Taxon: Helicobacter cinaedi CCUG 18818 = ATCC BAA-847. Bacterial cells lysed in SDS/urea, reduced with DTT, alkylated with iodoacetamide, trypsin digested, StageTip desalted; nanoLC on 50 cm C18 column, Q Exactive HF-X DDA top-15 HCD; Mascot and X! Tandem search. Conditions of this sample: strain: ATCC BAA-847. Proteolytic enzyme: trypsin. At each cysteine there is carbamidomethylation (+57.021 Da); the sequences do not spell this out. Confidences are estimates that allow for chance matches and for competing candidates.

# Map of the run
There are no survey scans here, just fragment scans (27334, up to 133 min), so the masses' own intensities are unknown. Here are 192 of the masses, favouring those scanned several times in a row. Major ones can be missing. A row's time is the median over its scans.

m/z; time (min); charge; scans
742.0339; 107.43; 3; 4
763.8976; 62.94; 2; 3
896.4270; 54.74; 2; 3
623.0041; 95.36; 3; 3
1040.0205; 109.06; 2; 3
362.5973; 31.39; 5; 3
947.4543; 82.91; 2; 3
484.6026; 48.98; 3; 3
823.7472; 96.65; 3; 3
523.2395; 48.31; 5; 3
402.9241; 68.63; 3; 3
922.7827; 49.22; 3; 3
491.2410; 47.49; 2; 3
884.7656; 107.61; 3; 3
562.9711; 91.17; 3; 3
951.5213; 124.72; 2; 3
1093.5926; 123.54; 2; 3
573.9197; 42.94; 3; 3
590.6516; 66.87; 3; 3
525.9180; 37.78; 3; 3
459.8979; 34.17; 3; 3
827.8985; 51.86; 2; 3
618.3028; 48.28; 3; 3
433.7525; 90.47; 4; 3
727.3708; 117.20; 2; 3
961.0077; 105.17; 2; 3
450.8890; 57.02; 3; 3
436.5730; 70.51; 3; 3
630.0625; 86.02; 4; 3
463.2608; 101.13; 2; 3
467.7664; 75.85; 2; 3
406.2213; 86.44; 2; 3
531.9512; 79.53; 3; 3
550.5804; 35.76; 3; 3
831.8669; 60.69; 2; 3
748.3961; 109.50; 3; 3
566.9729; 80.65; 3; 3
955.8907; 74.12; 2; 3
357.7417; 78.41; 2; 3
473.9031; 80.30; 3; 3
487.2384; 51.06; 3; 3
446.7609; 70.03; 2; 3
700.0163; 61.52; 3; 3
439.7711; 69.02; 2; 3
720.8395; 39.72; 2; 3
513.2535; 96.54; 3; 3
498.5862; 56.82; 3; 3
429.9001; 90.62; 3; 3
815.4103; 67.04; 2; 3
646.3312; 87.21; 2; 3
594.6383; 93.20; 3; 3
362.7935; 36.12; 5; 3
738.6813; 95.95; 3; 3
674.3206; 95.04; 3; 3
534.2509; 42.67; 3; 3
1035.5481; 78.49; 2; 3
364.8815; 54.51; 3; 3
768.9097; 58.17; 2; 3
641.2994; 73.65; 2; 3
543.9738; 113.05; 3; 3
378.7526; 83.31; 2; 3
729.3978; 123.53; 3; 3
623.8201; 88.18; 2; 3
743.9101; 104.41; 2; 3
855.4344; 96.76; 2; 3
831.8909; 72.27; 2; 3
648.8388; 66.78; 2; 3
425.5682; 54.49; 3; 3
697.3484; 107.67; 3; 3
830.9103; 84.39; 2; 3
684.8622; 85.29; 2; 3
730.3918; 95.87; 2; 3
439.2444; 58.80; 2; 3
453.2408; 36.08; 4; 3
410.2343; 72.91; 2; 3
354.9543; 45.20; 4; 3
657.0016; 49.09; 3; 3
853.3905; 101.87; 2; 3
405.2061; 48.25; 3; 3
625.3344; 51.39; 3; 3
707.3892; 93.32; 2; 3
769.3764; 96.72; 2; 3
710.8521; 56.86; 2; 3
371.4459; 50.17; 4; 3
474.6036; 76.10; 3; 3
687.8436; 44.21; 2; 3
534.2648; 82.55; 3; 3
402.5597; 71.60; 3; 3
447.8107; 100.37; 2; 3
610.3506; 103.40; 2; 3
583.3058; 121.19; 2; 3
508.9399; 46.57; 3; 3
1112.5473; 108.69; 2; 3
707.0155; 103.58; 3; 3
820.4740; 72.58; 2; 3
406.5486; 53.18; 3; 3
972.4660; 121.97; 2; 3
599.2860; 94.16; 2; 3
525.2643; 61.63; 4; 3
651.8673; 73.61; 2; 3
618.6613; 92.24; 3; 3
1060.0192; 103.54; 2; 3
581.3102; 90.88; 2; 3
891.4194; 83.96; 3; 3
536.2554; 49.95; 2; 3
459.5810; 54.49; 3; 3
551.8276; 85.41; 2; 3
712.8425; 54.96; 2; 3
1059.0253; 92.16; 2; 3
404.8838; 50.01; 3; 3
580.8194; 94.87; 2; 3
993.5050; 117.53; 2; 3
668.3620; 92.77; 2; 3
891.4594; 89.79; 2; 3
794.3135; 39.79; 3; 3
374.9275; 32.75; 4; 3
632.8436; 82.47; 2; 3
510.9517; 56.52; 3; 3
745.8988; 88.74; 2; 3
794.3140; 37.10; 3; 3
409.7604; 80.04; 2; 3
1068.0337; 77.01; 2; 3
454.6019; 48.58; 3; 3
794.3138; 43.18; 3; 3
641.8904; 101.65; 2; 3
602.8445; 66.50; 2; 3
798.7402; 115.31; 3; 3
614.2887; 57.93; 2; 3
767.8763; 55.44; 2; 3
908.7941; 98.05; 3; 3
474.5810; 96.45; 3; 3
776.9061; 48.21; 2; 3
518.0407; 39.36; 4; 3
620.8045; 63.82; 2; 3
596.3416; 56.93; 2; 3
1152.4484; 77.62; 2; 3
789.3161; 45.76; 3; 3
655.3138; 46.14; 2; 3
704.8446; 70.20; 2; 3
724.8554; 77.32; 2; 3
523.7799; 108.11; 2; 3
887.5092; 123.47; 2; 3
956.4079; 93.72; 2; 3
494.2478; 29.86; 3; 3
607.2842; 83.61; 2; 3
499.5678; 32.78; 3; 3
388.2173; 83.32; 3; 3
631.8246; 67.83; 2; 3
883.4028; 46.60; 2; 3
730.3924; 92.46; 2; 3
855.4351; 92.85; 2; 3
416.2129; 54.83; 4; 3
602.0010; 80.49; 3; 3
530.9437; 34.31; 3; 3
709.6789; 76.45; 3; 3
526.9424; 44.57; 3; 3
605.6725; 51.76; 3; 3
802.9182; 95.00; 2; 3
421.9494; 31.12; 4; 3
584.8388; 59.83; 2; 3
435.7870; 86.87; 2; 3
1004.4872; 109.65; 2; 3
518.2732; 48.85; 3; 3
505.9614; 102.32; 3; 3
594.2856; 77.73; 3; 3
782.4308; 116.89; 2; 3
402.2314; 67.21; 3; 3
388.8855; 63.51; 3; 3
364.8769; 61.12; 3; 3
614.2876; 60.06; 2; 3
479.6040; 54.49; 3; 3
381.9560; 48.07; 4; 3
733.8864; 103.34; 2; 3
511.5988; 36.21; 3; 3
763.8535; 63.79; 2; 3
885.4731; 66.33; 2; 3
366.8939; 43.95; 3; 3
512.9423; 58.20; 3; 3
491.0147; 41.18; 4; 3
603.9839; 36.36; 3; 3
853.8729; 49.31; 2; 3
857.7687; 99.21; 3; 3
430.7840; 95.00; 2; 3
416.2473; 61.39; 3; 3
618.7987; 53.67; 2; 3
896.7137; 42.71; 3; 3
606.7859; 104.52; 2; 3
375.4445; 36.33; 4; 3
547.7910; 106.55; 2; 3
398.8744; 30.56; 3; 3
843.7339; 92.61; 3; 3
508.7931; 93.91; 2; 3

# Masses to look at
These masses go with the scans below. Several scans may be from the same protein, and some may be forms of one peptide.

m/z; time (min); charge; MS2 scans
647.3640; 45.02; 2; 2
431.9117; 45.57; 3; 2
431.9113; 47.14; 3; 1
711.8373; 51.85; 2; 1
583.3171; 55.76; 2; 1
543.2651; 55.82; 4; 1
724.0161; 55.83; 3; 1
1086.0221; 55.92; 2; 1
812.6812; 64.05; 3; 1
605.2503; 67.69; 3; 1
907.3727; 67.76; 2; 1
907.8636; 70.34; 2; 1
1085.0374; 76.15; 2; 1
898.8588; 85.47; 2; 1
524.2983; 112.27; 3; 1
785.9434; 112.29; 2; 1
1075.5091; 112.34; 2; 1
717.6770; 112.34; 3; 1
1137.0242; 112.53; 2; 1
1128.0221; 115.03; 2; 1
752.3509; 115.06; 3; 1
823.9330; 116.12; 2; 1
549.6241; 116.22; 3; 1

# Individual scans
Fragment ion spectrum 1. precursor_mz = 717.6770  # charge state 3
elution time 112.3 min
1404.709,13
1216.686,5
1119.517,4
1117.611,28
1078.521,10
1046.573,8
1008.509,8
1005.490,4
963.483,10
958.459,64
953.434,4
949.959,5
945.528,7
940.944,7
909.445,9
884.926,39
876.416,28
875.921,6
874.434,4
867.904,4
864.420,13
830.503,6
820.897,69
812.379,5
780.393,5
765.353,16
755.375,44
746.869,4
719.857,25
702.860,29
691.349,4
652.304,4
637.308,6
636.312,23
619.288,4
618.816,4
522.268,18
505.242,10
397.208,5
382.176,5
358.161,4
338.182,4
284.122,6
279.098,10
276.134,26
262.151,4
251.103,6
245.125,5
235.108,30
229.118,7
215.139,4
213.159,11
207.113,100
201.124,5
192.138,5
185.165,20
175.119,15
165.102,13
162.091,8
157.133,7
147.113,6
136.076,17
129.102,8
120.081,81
Matches:
* SFFQMAGFRDVVENPYSR as its M+1 isotope	firm
Annotated peaks: 120.081 (F immonium), 136.076 (Y immonium), 175.119 (y1), 201.124 (int. VE-CO), 207.113 (a2), 229.118 (int. VE), 235.108 (b2), 245.125 (y2-NH3), 251.103 (int. YS), 262.151 (y2), 276.134 (int. FQ), 382.176 (b3), 505.242 (y4-NH3), 522.268 (y4), 619.288 (y5-NH3), 636.312 (y5), 691.349 (y11^2), 719.857 (y12^2), 746.869 (y13-NH3^2), 755.375 (y13^2), 765.353 (y6), 812.379 (y14-NH3^2), 820.897 (y14^2), 864.420 (y7), 875.921 (y15-H2O^2), 876.416 (y15-NH3^2), 884.926 (y15^2), 958.459 (y16^2), 963.483 (y8), 1078.521 (y9)

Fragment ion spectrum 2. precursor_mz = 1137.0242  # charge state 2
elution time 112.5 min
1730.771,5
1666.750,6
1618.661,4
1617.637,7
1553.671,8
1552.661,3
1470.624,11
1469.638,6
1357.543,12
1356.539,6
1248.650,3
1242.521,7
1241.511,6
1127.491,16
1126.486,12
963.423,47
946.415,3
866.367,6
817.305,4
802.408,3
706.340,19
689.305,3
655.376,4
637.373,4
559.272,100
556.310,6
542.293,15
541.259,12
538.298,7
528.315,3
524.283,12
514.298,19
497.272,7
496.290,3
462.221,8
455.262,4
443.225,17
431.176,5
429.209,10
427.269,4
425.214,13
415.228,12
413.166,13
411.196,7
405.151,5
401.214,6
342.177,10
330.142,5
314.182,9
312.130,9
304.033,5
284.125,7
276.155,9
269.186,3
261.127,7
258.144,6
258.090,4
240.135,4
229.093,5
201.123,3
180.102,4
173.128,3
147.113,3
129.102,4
Matches:
* VTGGGGIIM[+15.9949]LDDYPCFPGEEK as its M+2 isotope	firm
Annotated peaks: 129.102 (y1-H2O), 147.113 (y1), 173.128 (a2), 201.123 (b2), 229.093 (int. GGGG), 240.135 (b3-H2O), 258.090 (int. PC), 258.144 (b3), 261.127 (int. IM[+15.9949]), 276.155 (y2), 284.125 (int. PGE), 401.214 (a6), 411.196 (b6-H2O), 413.166 (int. PGEE), 429.209 (b6), 462.221 (y4), 514.298 (a7), 524.283 (b7-H2O), 541.259 (y5-H2O), 542.293 (b7), 559.272 (y5), 655.376 (b8), 706.340 (y6), 802.408 (b9), 866.367 (y7), 963.423 (y8), 1126.486 (y9), 1127.491 (y9 13C), 1241.511 (y10), 1242.521 (y10 13C), 1356.539 (y11), 1357.543 (y11 13C), 1552.661 (y13-CH4SO), 1553.671 (y13-CH4SO 13C)

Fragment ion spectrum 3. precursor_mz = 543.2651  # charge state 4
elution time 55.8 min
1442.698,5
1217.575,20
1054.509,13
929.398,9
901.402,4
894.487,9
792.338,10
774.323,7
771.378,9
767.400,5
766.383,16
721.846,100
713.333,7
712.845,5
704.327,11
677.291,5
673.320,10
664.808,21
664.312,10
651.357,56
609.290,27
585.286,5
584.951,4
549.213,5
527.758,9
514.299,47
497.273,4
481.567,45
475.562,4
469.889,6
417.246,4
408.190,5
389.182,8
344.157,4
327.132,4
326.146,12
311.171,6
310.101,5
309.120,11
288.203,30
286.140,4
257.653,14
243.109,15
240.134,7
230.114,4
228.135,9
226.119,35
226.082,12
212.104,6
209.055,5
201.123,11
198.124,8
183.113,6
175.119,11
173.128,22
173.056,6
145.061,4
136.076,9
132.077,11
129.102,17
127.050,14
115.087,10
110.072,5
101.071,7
Matches:
* GDINQTVPQYCKDHPELR	firm
Annotated peaks: 101.071 (Q immonium), 110.072 (H immonium), 136.076 (Y immonium), 145.061 (a2), 173.056 (b2), 173.128 (int. TV-CO), 175.119 (y1), 183.113 (int. TV-H2O), 198.124 (int. PQ-CO), 201.123 (int. TV), 212.104 (int. QT-H2O), 226.119 (int. PQ), 228.135 (int. IN), 230.114 (int. QT), 243.109 (int. NQ), 257.653 (y4^2), 286.140 (b3), 288.203 (y2), 326.146 (int. NQT-H2O), 344.157 (int. NQT), 389.182 (int. PQY), 417.246 (y3), 481.567 (y11^3), 497.273 (y4-NH3), 514.299 (y4), 527.758 (y8^2), 549.213 (int. PQYC), 609.290 (y9^2), 651.357 (y5), 664.312 (y10-H2O^2), 664.808 (y10-NH3^2), 673.320 (y10^2), 712.845 (y11-H2O^2), 713.333 (y11-NH3^2), 721.846 (y11^2), 766.383 (y6), 771.378 (y12^2), 792.338 (int. PQYCKD), 894.487 (y7), 1054.509 (y8), 1217.575 (y9), 1442.698 (y11)

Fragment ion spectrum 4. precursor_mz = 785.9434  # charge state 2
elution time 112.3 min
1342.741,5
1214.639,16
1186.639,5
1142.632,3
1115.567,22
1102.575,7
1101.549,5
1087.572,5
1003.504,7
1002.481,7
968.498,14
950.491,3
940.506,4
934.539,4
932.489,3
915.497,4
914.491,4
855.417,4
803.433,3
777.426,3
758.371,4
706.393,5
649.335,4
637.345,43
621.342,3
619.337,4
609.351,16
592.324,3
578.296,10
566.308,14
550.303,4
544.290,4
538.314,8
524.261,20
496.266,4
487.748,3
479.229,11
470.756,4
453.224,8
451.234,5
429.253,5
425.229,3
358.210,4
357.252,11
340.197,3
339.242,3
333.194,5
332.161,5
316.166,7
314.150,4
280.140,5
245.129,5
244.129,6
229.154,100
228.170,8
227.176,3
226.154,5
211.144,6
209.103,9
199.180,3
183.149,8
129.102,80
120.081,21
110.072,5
Matches:
* LPFAHAPSFFVKPL	firm
Annotated peaks: 110.072 (H immonium), 120.081 (F immonium), 183.149 (a2), 209.103 (int. AH), 211.144 (b2), 226.154 (int. KP), 228.170 (int. VK), 229.154 (y2), 245.129 (int. PF), 280.140 (int. AHA), 314.150 (int. PSF-H2O), 316.166 (int. PFA), 332.161 (int. PSF), 357.252 (y3), 358.210 (b3), 429.253 (b4), 453.224 (int. PFAH), 479.229 (int. PSFF), 524.261 (int. PFAHA), 538.314 (a5), 566.308 (b5), 578.296 (int. PSFFV), 609.351 (a6), 619.337 (b6-H2O), 637.345 (b6), 706.393 (int. PSFFVK), 777.426 (precursor-NH3^2), 934.539 (y8), 940.506 (a9), 950.491 (b9-H2O), 968.498 (b9), 1087.572 (a10), 1115.567 (b10), 1142.632 (y10), 1186.639 (a11), 1214.639 (b11), 1342.741 (b12)

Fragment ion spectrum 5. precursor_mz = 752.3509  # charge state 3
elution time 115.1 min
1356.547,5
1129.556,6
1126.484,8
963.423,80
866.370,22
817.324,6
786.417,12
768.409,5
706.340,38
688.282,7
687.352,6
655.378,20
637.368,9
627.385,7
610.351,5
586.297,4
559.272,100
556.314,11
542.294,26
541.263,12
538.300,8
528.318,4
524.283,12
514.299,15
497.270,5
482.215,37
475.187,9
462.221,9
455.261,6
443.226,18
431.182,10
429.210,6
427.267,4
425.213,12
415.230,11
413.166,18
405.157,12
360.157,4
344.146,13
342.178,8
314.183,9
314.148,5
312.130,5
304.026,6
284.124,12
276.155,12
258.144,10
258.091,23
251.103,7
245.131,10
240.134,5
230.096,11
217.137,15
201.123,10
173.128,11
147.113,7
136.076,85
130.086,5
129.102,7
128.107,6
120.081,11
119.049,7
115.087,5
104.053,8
Matches:
* VTGGGGIIMLDDYPCFPGEEK	firm
Annotated peaks: 104.053 (M immonium), 120.081 (F immonium), 129.102 (y1-H2O), 130.086 (y1-NH3), 136.076 (Y immonium), 147.113 (y1), 173.128 (a2), 201.123 (b2), 217.137 (int. IM-CO), 230.096 (int. PC-CO), 240.134 (b3-H2O), 245.131 (int. IM), 258.091 (int. PC), 258.144 (b3), 276.155 (y2), 284.124 (int. PGE), 344.146 (int. LDD), 360.157 (int. MLD), 405.157 (int. PCF), 413.166 (int. PGEE), 429.210 (b6), 462.221 (y4), 475.187 (int. MLDD), 482.215 (y8^2), 514.299 (a7), 524.283 (b7-H2O), 541.263 (y5-H2O), 542.294 (b7), 559.272 (y5), 627.385 (a8), 637.368 (b8-H2O), 655.378 (b8), 706.340 (y6), 768.409 (b9-H2O), 786.417 (b9), 866.370 (y7), 963.423 (y8), 1126.484 (y9), 1129.556 (b12), 1356.547 (y11)

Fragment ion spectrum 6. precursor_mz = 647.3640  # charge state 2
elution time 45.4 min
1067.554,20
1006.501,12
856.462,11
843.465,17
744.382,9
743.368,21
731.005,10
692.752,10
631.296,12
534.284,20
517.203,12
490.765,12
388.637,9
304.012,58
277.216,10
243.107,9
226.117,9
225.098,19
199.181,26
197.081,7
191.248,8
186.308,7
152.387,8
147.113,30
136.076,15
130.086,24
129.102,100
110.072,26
Matches:
* LLSHYEIYKK	firm
Annotated peaks: 110.072 (H immonium), 129.102 (y1-H2O), 130.086 (y1-NH3), 136.076 (Y immonium), 147.113 (y1), 199.181 (a2), 225.098 (int. SH), 490.765 (y7^2), 517.203 (int. SHYE), 534.284 (y8^2), 743.368 (b6), 843.465 (y6), 856.462 (b7), 1067.554 (y8)

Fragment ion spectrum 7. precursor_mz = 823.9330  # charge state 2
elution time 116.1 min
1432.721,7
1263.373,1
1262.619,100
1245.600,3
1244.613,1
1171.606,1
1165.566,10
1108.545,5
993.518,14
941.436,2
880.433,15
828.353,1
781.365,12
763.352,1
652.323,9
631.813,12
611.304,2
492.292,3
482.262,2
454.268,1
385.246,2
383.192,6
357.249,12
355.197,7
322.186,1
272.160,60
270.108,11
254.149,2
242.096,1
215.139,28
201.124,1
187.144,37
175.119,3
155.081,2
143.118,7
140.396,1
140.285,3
Matches:
* TIGIPGDIVECGIFR	firm
Annotated peaks: 155.081 (int. PG), 175.119 (y1), 187.144 (a2), 215.139 (b2), 254.149 (b3-H2O), 270.108 (int. PGD), 272.160 (b3), 322.186 (y2), 357.249 (a4), 383.192 (int. IPGD), 385.246 (b4), 482.262 (int. PGDIV), 492.292 (y4), 611.304 (int. PGDIVE), 631.813 (y11^2), 652.323 (y5), 763.352 (y6-H2O), 781.365 (y6), 880.433 (y7), 993.518 (y8), 1108.545 (y9), 1165.566 (y10), 1244.613 (y11-H2O), 1245.600 (y11-NH3), 1262.619 (y11), 1432.721 (y13)

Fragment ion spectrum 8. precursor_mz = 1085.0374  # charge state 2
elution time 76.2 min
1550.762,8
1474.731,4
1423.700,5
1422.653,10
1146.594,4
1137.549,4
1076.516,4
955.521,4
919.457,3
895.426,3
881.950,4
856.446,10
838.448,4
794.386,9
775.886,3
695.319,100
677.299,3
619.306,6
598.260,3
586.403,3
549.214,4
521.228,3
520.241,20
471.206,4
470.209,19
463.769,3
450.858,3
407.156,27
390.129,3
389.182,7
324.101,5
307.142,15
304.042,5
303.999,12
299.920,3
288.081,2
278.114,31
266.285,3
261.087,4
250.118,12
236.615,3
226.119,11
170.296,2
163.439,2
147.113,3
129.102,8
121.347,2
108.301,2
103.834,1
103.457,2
Matches:
* NYELVKGDINQTVPQYCK	firm
Annotated peaks: 129.102 (y1-H2O), 147.113 (y1), 226.119 (int. PQ), 250.118 (a2), 261.087 (b2-NH3), 278.114 (b2), 307.142 (y2), 324.101 (int. YC), 389.182 (int. PQY), 390.129 (b3-NH3), 407.156 (b3), 470.209 (y3), 520.241 (b4), 549.214 (int. PQYC), 598.260 (y4), 619.306 (b5), 695.319 (y5), 775.886 (y13^2), 794.386 (y6), 881.950 (y15^2), 895.426 (y7), 919.457 (b8), 1076.516 (precursor-NH3^2), 1137.549 (y9), 1146.594 (b10), 1422.653 (y12), 1474.731 (b13), 1550.762 (y13)

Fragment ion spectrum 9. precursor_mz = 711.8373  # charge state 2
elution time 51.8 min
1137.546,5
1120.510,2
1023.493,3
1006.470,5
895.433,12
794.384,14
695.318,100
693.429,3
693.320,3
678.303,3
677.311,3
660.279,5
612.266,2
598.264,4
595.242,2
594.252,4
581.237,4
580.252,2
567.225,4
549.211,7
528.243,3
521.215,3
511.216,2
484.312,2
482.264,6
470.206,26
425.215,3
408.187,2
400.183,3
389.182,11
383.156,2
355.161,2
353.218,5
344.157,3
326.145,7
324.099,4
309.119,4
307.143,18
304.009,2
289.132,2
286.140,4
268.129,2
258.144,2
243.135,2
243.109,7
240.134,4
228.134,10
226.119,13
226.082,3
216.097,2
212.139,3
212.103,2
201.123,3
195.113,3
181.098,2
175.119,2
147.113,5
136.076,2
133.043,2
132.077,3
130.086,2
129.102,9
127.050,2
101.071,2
Relative to scan 8, the neutral mass is about 746.40 Da lighter. The peaks in common include scan 8's y1, y2, y3, y4, y5, y6 and y7.
Matches:
* GDINQTVPQYCK	firm
Annotated peaks: 101.071 (Q immonium), 129.102 (y1-H2O), 130.086 (y1-NH3), 133.043 (C(cam) immonium), 136.076 (Y immonium), 147.113 (y1), 201.123 (int. TV), 226.119 (int. PQ), 228.134 (int. IN), 243.109 (int. NQ), 258.144 (a3), 268.129 (b3-H2O), 286.140 (b3), 289.132 (y2-H2O), 307.143 (y2), 324.099 (int. YC), 326.145 (int. NQT-H2O), 344.157 (int. NQT), 383.156 (b4-NH3), 389.182 (y6-NH3^2), 400.183 (b4), 470.206 (y3), 511.216 (b5-NH3), 528.243 (b5), 549.211 (int. PQYC), 580.252 (y4-H2O), 581.237 (y4-NH3), 598.264 (y4), 612.266 (b6-NH3), 695.318 (y5), 794.384 (y6), 895.433 (y7), 1006.470 (y8-NH3), 1023.493 (y8), 1120.510 (y9-NH3)

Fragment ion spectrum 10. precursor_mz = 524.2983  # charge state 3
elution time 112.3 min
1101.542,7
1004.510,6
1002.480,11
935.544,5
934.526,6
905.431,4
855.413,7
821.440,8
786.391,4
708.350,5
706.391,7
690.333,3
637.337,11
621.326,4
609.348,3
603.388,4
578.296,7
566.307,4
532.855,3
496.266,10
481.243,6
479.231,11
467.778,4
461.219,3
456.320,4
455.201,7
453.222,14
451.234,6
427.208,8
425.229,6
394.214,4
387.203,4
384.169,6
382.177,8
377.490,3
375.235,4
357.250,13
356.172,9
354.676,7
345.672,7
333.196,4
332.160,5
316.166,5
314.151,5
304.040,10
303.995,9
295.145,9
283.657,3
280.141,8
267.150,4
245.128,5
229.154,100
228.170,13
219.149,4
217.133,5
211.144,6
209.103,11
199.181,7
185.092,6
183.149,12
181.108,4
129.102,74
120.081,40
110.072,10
Same neutral mass as scan 4, in a different charge state and at about the same time. Shared peaks include that scan's b2, b5, b6, y2, y3 and y8.
Matches:
* LPFAHAPSFFVKPL	firm
Annotated peaks: 110.072 (H immonium), 120.081 (F immonium), 183.149 (a2), 211.144 (b2), 229.154 (y2), 280.141 (int. AHA), 283.657 (b5^2), 314.151 (int. PSF-H2O), 316.166 (int. PFA), 332.160 (int. PSF), 356.172 (int. FAH), 357.250 (y3), 382.177 (int. SFF), 394.214 (int. FFV), 427.208 (int. FAHA), 453.222 (int. PFAH), 456.320 (y4), 467.778 (y8^2), 479.231 (int. PSFF), 481.243 (int. SFFV), 566.307 (b5), 578.296 (int. PSFFV), 603.388 (y5), 609.348 (a6), 637.337 (b6), 706.391 (int. PSFFVK), 821.440 (b8), 934.526 (y8)

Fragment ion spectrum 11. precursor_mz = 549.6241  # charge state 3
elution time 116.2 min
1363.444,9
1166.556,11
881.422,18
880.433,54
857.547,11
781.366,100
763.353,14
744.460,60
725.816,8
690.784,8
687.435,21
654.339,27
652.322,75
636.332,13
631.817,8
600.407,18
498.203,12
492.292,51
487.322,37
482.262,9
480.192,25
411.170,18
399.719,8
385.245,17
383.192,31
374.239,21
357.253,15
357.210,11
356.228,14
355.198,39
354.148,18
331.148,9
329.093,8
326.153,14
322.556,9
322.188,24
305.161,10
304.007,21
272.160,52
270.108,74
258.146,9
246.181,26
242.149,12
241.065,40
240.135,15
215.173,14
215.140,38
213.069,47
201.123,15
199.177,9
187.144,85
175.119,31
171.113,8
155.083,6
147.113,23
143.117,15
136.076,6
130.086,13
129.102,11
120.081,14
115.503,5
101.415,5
The same neutral mass as scan 7, in a different charge state and at about the same time. Recurring here: that scan's b4, y1, y2, y4, y5, y6, y7 and y11^2.
Matches:
* TIGIPGDIVECGIFR	firm
Annotated peaks: 120.081 (F immonium), 143.117 (int. IG-CO), 155.083 (int. PG), 171.113 (int. IG), 175.119 (y1), 187.144 (a2), 215.140 (b2), 270.108 (int. PGD), 272.160 (b3), 305.161 (y2-NH3), 322.188 (y2), 383.192 (int. IPGD), 385.245 (b4), 482.262 (int. PGDIV), 492.292 (y4), 631.817 (y11^2), 636.332 (b7-H2O), 652.322 (y5), 654.339 (b7), 763.353 (y6-H2O), 781.366 (y6), 880.433 (y7)

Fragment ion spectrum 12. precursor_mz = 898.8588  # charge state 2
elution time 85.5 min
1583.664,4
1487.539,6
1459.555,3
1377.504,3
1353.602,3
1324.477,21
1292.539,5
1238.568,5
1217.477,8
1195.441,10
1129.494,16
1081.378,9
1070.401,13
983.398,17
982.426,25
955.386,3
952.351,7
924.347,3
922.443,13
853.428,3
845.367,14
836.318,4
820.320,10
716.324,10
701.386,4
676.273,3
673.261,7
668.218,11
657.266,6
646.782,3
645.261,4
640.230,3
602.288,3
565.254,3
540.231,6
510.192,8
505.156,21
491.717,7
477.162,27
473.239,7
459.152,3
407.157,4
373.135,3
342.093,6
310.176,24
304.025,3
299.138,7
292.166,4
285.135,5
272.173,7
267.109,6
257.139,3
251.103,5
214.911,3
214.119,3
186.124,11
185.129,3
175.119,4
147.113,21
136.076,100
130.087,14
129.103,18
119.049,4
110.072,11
Matches:
* [-17.0265]-QDDYYFHENEYYK	firm
Annotated peaks: 110.072 (H immonium), 129.103 (y1-H2O), 130.087 (y1-NH3), 136.076 (Y immonium), 147.113 (y1), 257.139 (int. FH-CO), 267.109 (int. HE), 285.135 (int. FH), 292.166 (y2-H2O), 310.176 (y2), 342.093 (b3), 373.135 (int. ENE), 407.157 (int. NEY), 473.239 (y3), 477.162 (a4), 491.717 (y7^2), 505.156 (b4), 510.192 (int. HENE), 565.254 (y8^2), 602.288 (y4), 646.782 (y9^2), 668.218 (b5), 716.324 (y5), 845.367 (y6), 924.347 (a7), 952.351 (b7), 982.426 (y7), 1129.494 (y8), 1195.441 (b9), 1324.477 (b10), 1487.539 (b11)
Apparently also in the isolation window: SSMDCFSCFCDEPR, 2+, precursor 899.32. Ions: 175.119 (y1), 272.173 (y2), 676.273 (y5), 1070.401 (y8), 1217.477 (y9), 1377.504 (y10)

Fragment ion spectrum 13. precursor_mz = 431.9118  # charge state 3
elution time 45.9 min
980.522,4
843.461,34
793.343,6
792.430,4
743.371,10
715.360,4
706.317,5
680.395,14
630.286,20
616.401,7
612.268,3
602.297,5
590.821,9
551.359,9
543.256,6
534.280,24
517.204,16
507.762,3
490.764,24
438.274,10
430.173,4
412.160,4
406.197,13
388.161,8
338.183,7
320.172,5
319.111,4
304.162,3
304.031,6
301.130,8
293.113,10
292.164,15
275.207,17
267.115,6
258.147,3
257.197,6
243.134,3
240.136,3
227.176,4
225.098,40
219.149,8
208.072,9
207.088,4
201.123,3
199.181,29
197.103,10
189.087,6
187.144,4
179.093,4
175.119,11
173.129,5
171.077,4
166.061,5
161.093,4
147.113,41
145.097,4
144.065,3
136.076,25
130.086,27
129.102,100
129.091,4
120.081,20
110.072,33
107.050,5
The same neutral mass as scan 6, at another charge and at about the same time. The peaks in common include that scan's b6, y1, y6, y7^2 and y8^2.
Matches:
* LLSHYEIYKK	firm
Annotated peaks: 110.072 (H immonium), 129.102 (y1-H2O), 130.086 (y1-NH3), 136.076 (Y immonium), 147.113 (y1), 173.129 (int. LS-CO), 197.103 (int. SH-CO), 199.181 (a2), 201.123 (int. LS), 207.088 (int. SH-H2O), 225.098 (int. SH), 227.176 (b2), 243.134 (int. EI), 257.197 (y2-H2O), 275.207 (y2), 292.164 (int. YK), 293.113 (int. YE), 301.130 (int. HY), 320.172 (int. LSH-H2O), 338.183 (int. LSH), 388.161 (int. SHY), 406.197 (int. YEI), 412.160 (int. HYE-H2O), 430.173 (int. HYE), 438.274 (y3), 490.764 (y7^2), 517.204 (int. SHYE), 534.280 (y8^2), 543.256 (int. HYEI), 551.359 (y4), 590.821 (y9^2), 680.395 (y5), 743.371 (b6), 843.461 (y6), 980.522 (y7)

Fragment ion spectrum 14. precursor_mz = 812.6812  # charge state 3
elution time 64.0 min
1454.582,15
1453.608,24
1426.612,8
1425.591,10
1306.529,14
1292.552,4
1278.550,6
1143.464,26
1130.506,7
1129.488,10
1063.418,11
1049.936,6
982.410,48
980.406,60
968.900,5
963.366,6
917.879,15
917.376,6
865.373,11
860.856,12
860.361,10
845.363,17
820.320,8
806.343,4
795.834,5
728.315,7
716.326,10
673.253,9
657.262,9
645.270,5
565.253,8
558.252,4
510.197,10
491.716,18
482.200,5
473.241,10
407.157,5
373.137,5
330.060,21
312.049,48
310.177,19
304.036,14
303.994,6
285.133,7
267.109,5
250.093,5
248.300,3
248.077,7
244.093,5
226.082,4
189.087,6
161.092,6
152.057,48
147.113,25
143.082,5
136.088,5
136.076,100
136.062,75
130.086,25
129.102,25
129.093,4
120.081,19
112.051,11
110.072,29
Matches:
* STNYRQDDYYFHENEYYK as its M+1 isotope	firm
Annotated peaks: 110.072 (H immonium), 120.081 (F immonium), 129.102 (y1-H2O), 130.086 (y1-NH3), 136.076 (Y immonium), 147.113 (y1), 161.092 (a2), 189.087 (b2), 244.093 (int. QD), 267.109 (int. HE), 285.133 (int. FH), 310.177 (y2), 373.137 (int. ENE), 407.157 (int. NEY), 473.241 (y3), 482.200 (b8-NH3^2), 491.716 (y7^2), 510.197 (int. HENE), 565.253 (y8^2), 716.326 (y5), 728.315 (y10^2), 795.834 (b12^2), 806.343 (precursor-H2O^3), 845.363 (y6), 860.361 (b13^2), 860.856 (b13^2 13C), 865.373 (b7), 917.376 (b14^2), 917.879 (b14^2 13C), 963.366 (b8-NH3), 980.406 (b8), 982.410 (y7), 1063.418 (b16^2), 1129.488 (y8), 1143.464 (b9), 1292.552 (y9), 1306.529 (b10), 1453.608 (b11)

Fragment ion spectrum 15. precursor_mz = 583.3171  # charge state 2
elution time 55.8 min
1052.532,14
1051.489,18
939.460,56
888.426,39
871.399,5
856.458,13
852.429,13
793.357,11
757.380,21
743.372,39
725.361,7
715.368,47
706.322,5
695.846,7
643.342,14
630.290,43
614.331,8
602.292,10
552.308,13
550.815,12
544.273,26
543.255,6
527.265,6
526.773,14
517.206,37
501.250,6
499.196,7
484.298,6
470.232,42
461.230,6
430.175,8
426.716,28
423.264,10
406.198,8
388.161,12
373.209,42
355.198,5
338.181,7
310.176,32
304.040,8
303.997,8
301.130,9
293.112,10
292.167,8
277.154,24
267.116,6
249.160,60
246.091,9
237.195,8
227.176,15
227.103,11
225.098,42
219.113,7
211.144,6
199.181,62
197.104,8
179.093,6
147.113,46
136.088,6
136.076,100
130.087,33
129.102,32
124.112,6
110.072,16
Compared with scan 6, the neutral mass is about 128.09 Da lighter. Recurring here: that scan's b6, b7 and y1. Shifted by that mass, divided by the ion's charge: scan 6's y6 to 715.368 (y5 here), y7^2 to 426.716 (y6^2 here), y8 to 939.460 (y7 here), y8^2 to 470.232 (y7^2 here).
Matches:
* LLSHYEIYK	firm
Annotated peaks: 110.072 (H immonium), 129.102 (y1-H2O), 130.087 (y1-NH3), 136.076 (Y immonium), 147.113 (y1), 197.104 (int. SH-CO), 199.181 (a2), 225.098 (int. SH), 227.176 (b2), 292.167 (y2-H2O), 293.112 (int. YE), 301.130 (int. HY), 310.176 (y2), 338.181 (int. LSH), 388.161 (int. SHY), 406.198 (int. YEI), 423.264 (y3), 426.716 (y6^2), 430.175 (int. HYE), 461.230 (y7-H2O^2), 470.232 (y7^2), 501.250 (int. LSHY), 517.206 (int. SHYE), 526.773 (y8^2), 543.255 (int. HYEI), 552.308 (y4), 614.331 (b5), 715.368 (y5), 725.361 (b6-H2O), 743.372 (b6), 852.429 (y6), 856.458 (b7), 939.460 (y7), 1052.532 (y8)
Apparently also in the isolation window: IYMNVGNPEK, 2+, precursor 582.79. Ions: 277.154 (b2), 373.209 (y3), 544.273 (y5), 643.342 (y6), 757.380 (y7), 888.426 (y8), 1051.489 (y9)

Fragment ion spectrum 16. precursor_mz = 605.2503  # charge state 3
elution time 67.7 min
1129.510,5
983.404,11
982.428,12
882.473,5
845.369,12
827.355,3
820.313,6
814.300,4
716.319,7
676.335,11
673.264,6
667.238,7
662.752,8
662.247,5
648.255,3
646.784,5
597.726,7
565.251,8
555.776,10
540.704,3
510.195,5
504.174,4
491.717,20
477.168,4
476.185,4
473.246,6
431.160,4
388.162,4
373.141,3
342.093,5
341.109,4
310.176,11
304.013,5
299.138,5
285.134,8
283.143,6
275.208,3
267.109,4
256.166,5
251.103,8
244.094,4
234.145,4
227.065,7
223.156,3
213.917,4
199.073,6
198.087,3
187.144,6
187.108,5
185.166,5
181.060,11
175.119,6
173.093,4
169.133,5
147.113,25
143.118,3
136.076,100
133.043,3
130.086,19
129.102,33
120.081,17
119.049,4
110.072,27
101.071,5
Relative to scan 12, this peptide measures about 17.03 Da heavier. Recurring here: that scan's y1, y2, y5, y6, y7, y7^2, y8^2 and y9^2.
Matches:
* QDDYYFHENEYYK	firm
Annotated peaks: 101.071 (a1), 110.072 (H immonium), 120.081 (F immonium), 129.102 (y1-H2O), 130.086 (y1-NH3), 136.076 (Y immonium), 147.113 (y1), 227.065 (b2-NH3), 244.094 (b2), 267.109 (int. HE), 285.134 (int. FH), 310.176 (y2), 341.109 (b3-H2O), 342.093 (b3-NH3), 476.185 (b7-H2O^2), 491.717 (y7^2), 504.174 (b4-H2O), 510.195 (int. HENE), 540.704 (b8-H2O^2), 565.251 (y8^2), 597.726 (b9-H2O^2), 646.784 (y9^2), 662.247 (b10-H2O^2), 662.752 (b10-H2O^2 13C), 667.238 (b5-H2O), 716.319 (y5), 814.300 (b6-H2O), 827.355 (y6-H2O), 845.369 (y6), 982.428 (y7)

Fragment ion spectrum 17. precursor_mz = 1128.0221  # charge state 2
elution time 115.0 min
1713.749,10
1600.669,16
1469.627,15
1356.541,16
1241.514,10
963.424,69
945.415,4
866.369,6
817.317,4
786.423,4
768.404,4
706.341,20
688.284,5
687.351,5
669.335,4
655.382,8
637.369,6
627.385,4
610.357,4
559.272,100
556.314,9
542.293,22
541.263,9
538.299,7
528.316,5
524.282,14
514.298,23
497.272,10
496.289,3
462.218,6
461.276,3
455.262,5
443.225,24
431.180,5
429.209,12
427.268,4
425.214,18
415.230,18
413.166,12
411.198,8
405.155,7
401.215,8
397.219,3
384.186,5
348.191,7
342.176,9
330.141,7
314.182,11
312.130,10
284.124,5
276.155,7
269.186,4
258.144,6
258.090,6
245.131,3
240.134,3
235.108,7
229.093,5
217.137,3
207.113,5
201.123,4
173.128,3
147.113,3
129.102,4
The same neutral mass as scan 5, in a different charge state and at about the same time. Shared peaks include that scan's y1, y2, y4, y5, y6, y7, y8 and y11.
Matches:
* VTGGGGIIMLDDYPCFPGEEK	firm
Annotated peaks: 129.102 (y1-H2O), 147.113 (y1), 173.128 (a2), 201.123 (b2), 217.137 (int. IM-CO), 229.093 (int. GGGG), 240.134 (b3-H2O), 245.131 (int. IM), 258.090 (int. PC), 258.144 (b3), 276.155 (y2), 284.124 (int. PGE), 401.215 (a6), 411.198 (b6-H2O), 413.166 (int. PGEE), 429.209 (b6), 462.218 (y4), 514.298 (a7), 524.282 (b7-H2O), 541.263 (y5-H2O), 542.293 (b7), 559.272 (y5), 627.385 (a8), 637.369 (b8-H2O), 655.382 (b8), 706.341 (y6), 768.404 (b9-H2O), 786.423 (b9), 866.369 (y7), 945.415 (y8-H2O), 963.424 (y8), 1241.514 (y10), 1356.541 (y11), 1469.627 (y12), 1600.669 (y13), 1713.749 (y14)

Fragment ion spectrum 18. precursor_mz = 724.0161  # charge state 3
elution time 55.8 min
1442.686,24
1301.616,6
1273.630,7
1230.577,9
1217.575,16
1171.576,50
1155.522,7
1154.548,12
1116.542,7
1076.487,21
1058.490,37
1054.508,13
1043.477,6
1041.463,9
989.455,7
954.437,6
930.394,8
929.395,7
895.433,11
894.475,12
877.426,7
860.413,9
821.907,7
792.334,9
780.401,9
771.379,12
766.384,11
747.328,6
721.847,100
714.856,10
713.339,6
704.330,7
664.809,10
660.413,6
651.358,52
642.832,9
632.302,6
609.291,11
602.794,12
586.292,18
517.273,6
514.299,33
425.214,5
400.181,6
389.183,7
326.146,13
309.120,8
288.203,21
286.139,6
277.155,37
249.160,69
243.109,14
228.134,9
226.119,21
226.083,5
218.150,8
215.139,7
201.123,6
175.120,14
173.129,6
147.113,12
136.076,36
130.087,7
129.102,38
The same neutral mass as scan 3, in a different charge state and at about the same time. Recurring here: that scan's y6, y7, y8, y9, y9^2, y11, y11^2 and y12^2.
Matches:
* GDINQTVPQYCKDHPELR	firm
Annotated peaks: 136.076 (Y immonium), 173.129 (int. TV-CO), 175.120 (y1), 201.123 (int. TV), 226.119 (int. PQ), 228.134 (int. IN), 243.109 (int. NQ), 286.139 (b3), 288.203 (y2), 389.183 (int. PQY), 400.181 (b4), 514.299 (y4), 609.291 (y9^2), 651.358 (y5), 664.809 (y10-NH3^2), 713.339 (y11-NH3^2), 721.847 (y11^2), 766.384 (y6), 771.379 (y12^2), 792.334 (int. PQYCKD), 821.907 (y13^2), 877.426 (y14-NH3^2), 894.475 (y7), 989.455 (b17-H2O^2), 1054.508 (y8), 1116.542 (b10), 1217.575 (y9), 1442.686 (y11)
Apparently also in the isolation window: YIIYDRYENAK, 2+, precursor 724.37. Ions: 147.113 (y1), 218.150 (y2), 277.155 (b2), 780.401 (y6), 895.433 (y7), 1058.490 (y8), 1171.576 (y9), 1230.577 (b9), 1301.616 (b10)

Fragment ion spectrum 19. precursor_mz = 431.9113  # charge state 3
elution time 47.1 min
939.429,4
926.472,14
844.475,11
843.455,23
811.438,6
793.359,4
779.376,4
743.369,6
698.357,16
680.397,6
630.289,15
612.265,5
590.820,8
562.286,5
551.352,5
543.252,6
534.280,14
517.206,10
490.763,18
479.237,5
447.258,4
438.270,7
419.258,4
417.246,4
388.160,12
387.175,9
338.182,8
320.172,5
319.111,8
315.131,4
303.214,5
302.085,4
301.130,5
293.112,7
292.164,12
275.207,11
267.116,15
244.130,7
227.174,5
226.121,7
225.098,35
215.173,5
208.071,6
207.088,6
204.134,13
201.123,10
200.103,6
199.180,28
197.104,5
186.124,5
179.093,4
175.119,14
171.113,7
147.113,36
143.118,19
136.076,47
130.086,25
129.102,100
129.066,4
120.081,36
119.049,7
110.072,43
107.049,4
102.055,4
Same neutral mass as scan 6, at another charge, but 2 min later. Recurring here: scan 6's b6, y1, y6, y7^2 and y8^2.
Matches:
* LLSHYEIYKK	firm
Annotated peaks: 102.055 (E immonium), 110.072 (H immonium), 129.102 (y1-H2O), 130.086 (y1-NH3), 136.076 (Y immonium), 147.113 (y1), 199.180 (a2), 227.174 (b2), 275.207 (y2), 320.172 (int. LSH-H2O), 338.182 (int. LSH), 388.160 (int. SHY), 438.270 (y3), 490.763 (y7^2), 517.206 (int. SHYE), 534.280 (y8^2), 543.252 (int. HYEI), 551.352 (y4), 590.820 (y9^2), 680.397 (y5), 743.369 (b6), 843.455 (y6)
Apparently also in the isolation window: AVAQDIGSHIER, 3+, precursor 432.56. Ions: 171.113 (b2), 175.119 (y1), 417.246 (y3), 698.357 (y6), 811.438 (y7), 926.472 (y8)

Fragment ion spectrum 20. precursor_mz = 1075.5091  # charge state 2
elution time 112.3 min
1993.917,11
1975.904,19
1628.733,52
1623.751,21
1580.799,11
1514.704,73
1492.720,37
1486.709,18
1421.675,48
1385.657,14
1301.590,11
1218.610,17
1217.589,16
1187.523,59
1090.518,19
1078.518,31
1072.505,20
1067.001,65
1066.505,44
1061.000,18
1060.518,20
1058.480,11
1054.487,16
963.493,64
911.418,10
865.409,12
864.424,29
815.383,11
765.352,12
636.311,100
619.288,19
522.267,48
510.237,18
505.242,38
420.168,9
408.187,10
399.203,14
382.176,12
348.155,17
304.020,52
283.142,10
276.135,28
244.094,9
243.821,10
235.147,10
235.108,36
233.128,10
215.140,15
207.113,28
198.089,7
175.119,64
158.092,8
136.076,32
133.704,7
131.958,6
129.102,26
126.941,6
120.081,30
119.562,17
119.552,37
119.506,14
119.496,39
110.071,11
Matches:
* SFFQMAGFRDVVENPYSR	firm
Annotated peaks: 120.081 (F immonium), 136.076 (Y immonium), 158.092 (y1-NH3), 175.119 (y1), 207.113 (a2), 235.108 (b2), 244.094 (int. EN), 276.135 (int. FQ), 348.155 (int. PYS), 382.176 (b3), 408.187 (y3-NH3), 505.242 (y4-NH3), 510.237 (b4), 522.267 (y4), 619.288 (y5-NH3), 636.311 (y5), 765.352 (y6), 864.424 (y7), 963.493 (y8), 1054.487 (b9-H2O), 1060.518 (y9-H2O), 1066.505 (precursor-H2O^2), 1067.001 (precursor-NH3^2), 1072.505 (b9), 1078.518 (y9), 1187.523 (b10), 1217.589 (y10-NH3), 1385.657 (b12), 1421.675 (y12-NH3), 1486.709 (a13), 1492.720 (y13-NH3), 1514.704 (b13), 1623.751 (y14-NH3), 1628.733 (b14), 1975.904 (b17)

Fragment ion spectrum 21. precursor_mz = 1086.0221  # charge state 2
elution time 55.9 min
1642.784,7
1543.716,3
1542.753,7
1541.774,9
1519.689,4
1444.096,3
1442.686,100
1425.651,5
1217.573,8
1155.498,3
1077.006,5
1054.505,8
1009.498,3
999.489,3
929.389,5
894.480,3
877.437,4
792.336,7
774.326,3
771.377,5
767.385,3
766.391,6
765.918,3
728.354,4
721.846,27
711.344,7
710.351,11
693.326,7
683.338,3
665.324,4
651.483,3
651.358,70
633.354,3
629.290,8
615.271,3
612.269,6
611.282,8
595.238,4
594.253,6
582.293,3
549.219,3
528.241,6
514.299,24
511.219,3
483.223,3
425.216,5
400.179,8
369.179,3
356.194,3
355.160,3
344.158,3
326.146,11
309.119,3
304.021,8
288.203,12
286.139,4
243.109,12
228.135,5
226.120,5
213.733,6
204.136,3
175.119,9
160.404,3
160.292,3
Matches:
* GDINQTVPQYCKDHPELR as its M+1 isotope	firm
Annotated peaks: 175.119 (y1), 226.120 (int. PQ), 228.135 (int. IN), 243.109 (int. NQ), 286.139 (b3), 288.203 (y2), 326.146 (int. NQT-H2O), 344.158 (int. NQT), 356.194 (int. INQ), 400.179 (b4), 511.219 (b5-NH3), 514.299 (y4), 528.241 (b5), 611.282 (b6-H2O), 612.269 (b6-NH3), 629.290 (b6), 633.354 (y5-H2O), 651.358 (y5), 710.351 (b7-H2O), 721.846 (y11^2), 728.354 (b7), 766.391 (y6), 771.377 (y12^2), 792.336 (int. PQYCKD), 894.480 (y7), 999.489 (y16^2), 1054.505 (y8), 1077.006 (precursor-NH3^2), 1217.573 (y9), 1425.651 (y11-NH3), 1442.686 (y11), 1519.689 (b13), 1642.784 (y13)

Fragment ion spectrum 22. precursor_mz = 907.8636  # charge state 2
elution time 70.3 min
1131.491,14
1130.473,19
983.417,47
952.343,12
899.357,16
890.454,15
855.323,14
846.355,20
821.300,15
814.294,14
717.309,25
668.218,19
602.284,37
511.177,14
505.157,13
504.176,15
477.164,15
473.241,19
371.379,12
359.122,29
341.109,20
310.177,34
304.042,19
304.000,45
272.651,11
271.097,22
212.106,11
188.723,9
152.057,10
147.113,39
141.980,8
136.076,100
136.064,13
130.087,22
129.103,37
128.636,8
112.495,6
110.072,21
Compared with scan 16, the neutral mass is about 0.98 Da heavier. Recurring here: scan 16's y1 and y2. Shifted by that mass: that scan's y5 to 717.309, y6 to 846.355, y7 to 983.417.
Matches:
* QDDYYFHEN[+0.9840]EYYK	firm
Annotated peaks: 110.072 (H immonium), 129.103 (y1-H2O), 130.087 (y1-NH3), 136.076 (Y immonium), 147.113 (y1), 310.177 (y2), 341.109 (b3-H2O), 359.122 (b3), 473.241 (y3), 504.176 (b4-H2O), 505.157 (b4-NH3), 511.177 (int. HEN[+0.9840]E), 602.284 (y4), 668.218 (b5-NH3), 717.309 (y5), 846.355 (y6), 899.357 (precursor-NH3^2), 952.343 (b7-NH3), 983.417 (y7), 1130.473 (y8)

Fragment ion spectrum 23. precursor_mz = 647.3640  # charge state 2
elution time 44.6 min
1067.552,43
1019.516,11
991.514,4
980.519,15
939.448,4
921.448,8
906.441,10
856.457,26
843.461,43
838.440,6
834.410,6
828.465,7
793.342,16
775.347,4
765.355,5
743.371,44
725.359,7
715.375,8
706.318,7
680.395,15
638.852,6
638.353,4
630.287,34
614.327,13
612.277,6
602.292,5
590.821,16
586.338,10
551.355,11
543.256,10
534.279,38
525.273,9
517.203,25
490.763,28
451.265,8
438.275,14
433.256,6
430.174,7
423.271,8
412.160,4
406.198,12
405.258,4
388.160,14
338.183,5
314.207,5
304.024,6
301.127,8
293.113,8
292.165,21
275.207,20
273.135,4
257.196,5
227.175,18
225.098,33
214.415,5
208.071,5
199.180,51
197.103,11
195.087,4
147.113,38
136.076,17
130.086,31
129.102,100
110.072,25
The same precursor as scan 6. Recurring here: that scan's b6, b7, y1, y6, y7^2, y8 and y8^2.
Matches:
* LLSHYEIYKK	firm
Annotated peaks: 110.072 (H immonium), 129.102 (y1-H2O), 130.086 (y1-NH3), 136.076 (Y immonium), 147.113 (y1), 197.103 (int. SH-CO), 199.180 (a2), 225.098 (int. SH), 227.175 (b2), 257.196 (y2-H2O), 273.135 (int. HY-CO), 275.207 (y2), 292.165 (int. YK), 293.113 (int. YE), 301.127 (int. HY), 314.207 (b3), 338.183 (int. LSH), 388.160 (int. SHY), 406.198 (int. YEI), 412.160 (int. HYE-H2O), 423.271 (a4), 430.174 (int. HYE), 433.256 (b4-H2O), 438.275 (y3), 451.265 (b4), 490.763 (y7^2), 517.203 (int. SHYE), 525.273 (y8-H2O^2), 534.279 (y8^2), 543.256 (int. HYEI), 551.355 (y4), 586.338 (a5), 590.821 (y9^2), 614.327 (b5), 638.353 (precursor-H2O^2), 638.852 (precursor-NH3^2), 680.395 (y5), 715.375 (a6), 725.359 (b6-H2O), 743.371 (b6), 828.465 (a7), 838.440 (b7-H2O), 843.461 (y6), 856.457 (b7), 980.519 (y7), 1019.516 (b8), 1067.552 (y8)

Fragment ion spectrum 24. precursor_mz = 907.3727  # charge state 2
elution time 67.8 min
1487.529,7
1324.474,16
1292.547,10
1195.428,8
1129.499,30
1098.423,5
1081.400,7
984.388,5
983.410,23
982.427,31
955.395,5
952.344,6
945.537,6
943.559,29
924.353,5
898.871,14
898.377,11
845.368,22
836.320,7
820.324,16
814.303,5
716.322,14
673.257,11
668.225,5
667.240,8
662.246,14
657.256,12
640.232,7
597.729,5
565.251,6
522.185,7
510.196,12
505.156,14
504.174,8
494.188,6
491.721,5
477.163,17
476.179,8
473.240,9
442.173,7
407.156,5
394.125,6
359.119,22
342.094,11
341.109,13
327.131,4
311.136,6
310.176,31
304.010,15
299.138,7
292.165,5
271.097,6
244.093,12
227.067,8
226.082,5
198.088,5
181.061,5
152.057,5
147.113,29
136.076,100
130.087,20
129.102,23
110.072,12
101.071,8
The same neutral mass as scan 16, at another charge and at about the same time. Recurring here: scan 16's b2, y1, y2, y5, y6, y7, y7^2 and y8^2.
Matches:
* QDDYYFHENEYYK	firm
Annotated peaks: 101.071 (a1), 110.072 (H immonium), 129.102 (y1-H2O), 130.087 (y1-NH3), 136.076 (Y immonium), 147.113 (y1), 226.082 (b2-H2O), 227.067 (b2-NH3), 244.093 (b2), 292.165 (y2-H2O), 310.176 (y2), 341.109 (b3-H2O), 342.094 (b3-NH3), 359.119 (b3), 394.125 (int. DDY), 407.156 (int. NEY), 473.240 (y3), 491.721 (y7^2), 494.188 (a4), 504.174 (b4-H2O), 505.156 (b4-NH3), 510.196 (int. HENE), 522.185 (b4), 565.251 (y8^2), 597.729 (b9-H2O^2), 662.246 (b10-H2O^2), 667.240 (b5-H2O), 668.225 (b5-NH3), 716.322 (y5), 814.303 (b6-H2O), 845.368 (y6), 952.344 (b7-NH3), 982.427 (y7), 1081.400 (b8-NH3), 1098.423 (b8), 1129.499 (y8), 1195.428 (b9-NH3), 1292.547 (y9), 1324.474 (b10-NH3), 1487.529 (b11-NH3)

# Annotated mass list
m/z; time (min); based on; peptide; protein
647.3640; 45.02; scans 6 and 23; LLSHYEIYKK; dTDP-6-deoxy-L-hexose 3-O-methyltransferase (A0AAI8MLP5)
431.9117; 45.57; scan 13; LLSHYEIYKK; dTDP-6-deoxy-L-hexose 3-O-methyltransferase (A0AAI8MLP5)
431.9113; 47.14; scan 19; LLSHYEIYKK; dTDP-6-deoxy-L-hexose 3-O-methyltransferase (A0AAI8MLP5)
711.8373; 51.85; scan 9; GDINQTVPQYCK; dTDP-6-deoxy-L-hexose 3-O-methyltransferase (A0AAI8MLP5)
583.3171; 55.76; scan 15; LLSHYEIYK; dTDP-6-deoxy-L-hexose 3-O-methyltransferase (A0AAI8MLP5)
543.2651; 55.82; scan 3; GDINQTVPQYCKDHPELR; dTDP-6-deoxy-L-hexose 3-O-methyltransferase (A0AAI8MLP5)
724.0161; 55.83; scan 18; GDINQTVPQYCKDHPELR; dTDP-6-deoxy-L-hexose 3-O-methyltransferase (A0AAI8MLP5)
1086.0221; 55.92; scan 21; GDINQTVPQYCKDHPELR as its M+1 isotope; dTDP-6-deoxy-L-hexose 3-O-methyltransferase (A0AAI8MLP5)
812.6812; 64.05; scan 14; STNYRQDDYYFHENEYYK as its M+1 isotope; dTDP-6-deoxy-L-hexose 3-O-methyltransferase (A0AAI8MLP5)
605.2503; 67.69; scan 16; QDDYYFHENEYYK; dTDP-6-deoxy-L-hexose 3-O-methyltransferase (A0AAI8MLP5)
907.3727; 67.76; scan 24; QDDYYFHENEYYK; dTDP-6-deoxy-L-hexose 3-O-methyltransferase (A0AAI8MLP5)
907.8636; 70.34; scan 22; QDDYYFHEN[+0.9840]EYYK; dTDP-6-deoxy-L-hexose 3-O-methyltransferase (A0AAI8MLP5)
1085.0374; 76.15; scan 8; NYELVKGDINQTVPQYCK; dTDP-6-deoxy-L-hexose 3-O-methyltransferase (A0AAI8MLP5)
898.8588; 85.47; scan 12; [-17.0265]-QDDYYFHENEYYK; dTDP-6-deoxy-L-hexose 3-O-methyltransferase (A0AAI8MLP5)
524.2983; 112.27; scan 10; LPFAHAPSFFVKPL; dTDP-6-deoxy-L-hexose 3-O-methyltransferase (A0AAI8MLP5)
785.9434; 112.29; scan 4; LPFAHAPSFFVKPL; dTDP-6-deoxy-L-hexose 3-O-methyltransferase (A0AAI8MLP5)
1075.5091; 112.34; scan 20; SFFQMAGFRDVVENPYSR; dTDP-6-deoxy-L-hexose 3-O-methyltransferase (A0AAI8MLP5)
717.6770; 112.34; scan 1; SFFQMAGFRDVVENPYSR as its M+1 isotope; dTDP-6-deoxy-L-hexose 3-O-methyltransferase (A0AAI8MLP5)
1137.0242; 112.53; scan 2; VTGGGGIIM[+15.9949]LDDYPCFPGEEK as its M+2 isotope; dTDP-6-deoxy-L-hexose 3-O-methyltransferase (A0AAI8MLP5)
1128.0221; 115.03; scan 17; VTGGGGIIMLDDYPCFPGEEK; dTDP-6-deoxy-L-hexose 3-O-methyltransferase (A0AAI8MLP5)
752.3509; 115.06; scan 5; VTGGGGIIMLDDYPCFPGEEK; dTDP-6-deoxy-L-hexose 3-O-methyltransferase (A0AAI8MLP5)
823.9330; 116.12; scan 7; TIGIPGDIVECGIFR; dTDP-6-deoxy-L-hexose 3-O-methyltransferase (A0AAI8MLP5)
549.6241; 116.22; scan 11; TIGIPGDIVECGIFR; dTDP-6-deoxy-L-hexose 3-O-methyltransferase (A0AAI8MLP5)

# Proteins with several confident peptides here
- Scans 1, 2, 3, 4, 5, 6, 7, 8, 9, 10, 11, 12, 13, 14, 15, 16, 17, 18, 19, 20, 21, 22, 23 and 24: 11 peptides of dTDP-6-deoxy-L-hexose 3-O-methyltransferase (HCBAA847_0762, A0AAI8MLP5). These scans cover residues 2-19, 29-53, 56-73, 124-147, 172-192 and 208-221 of its 221 residues.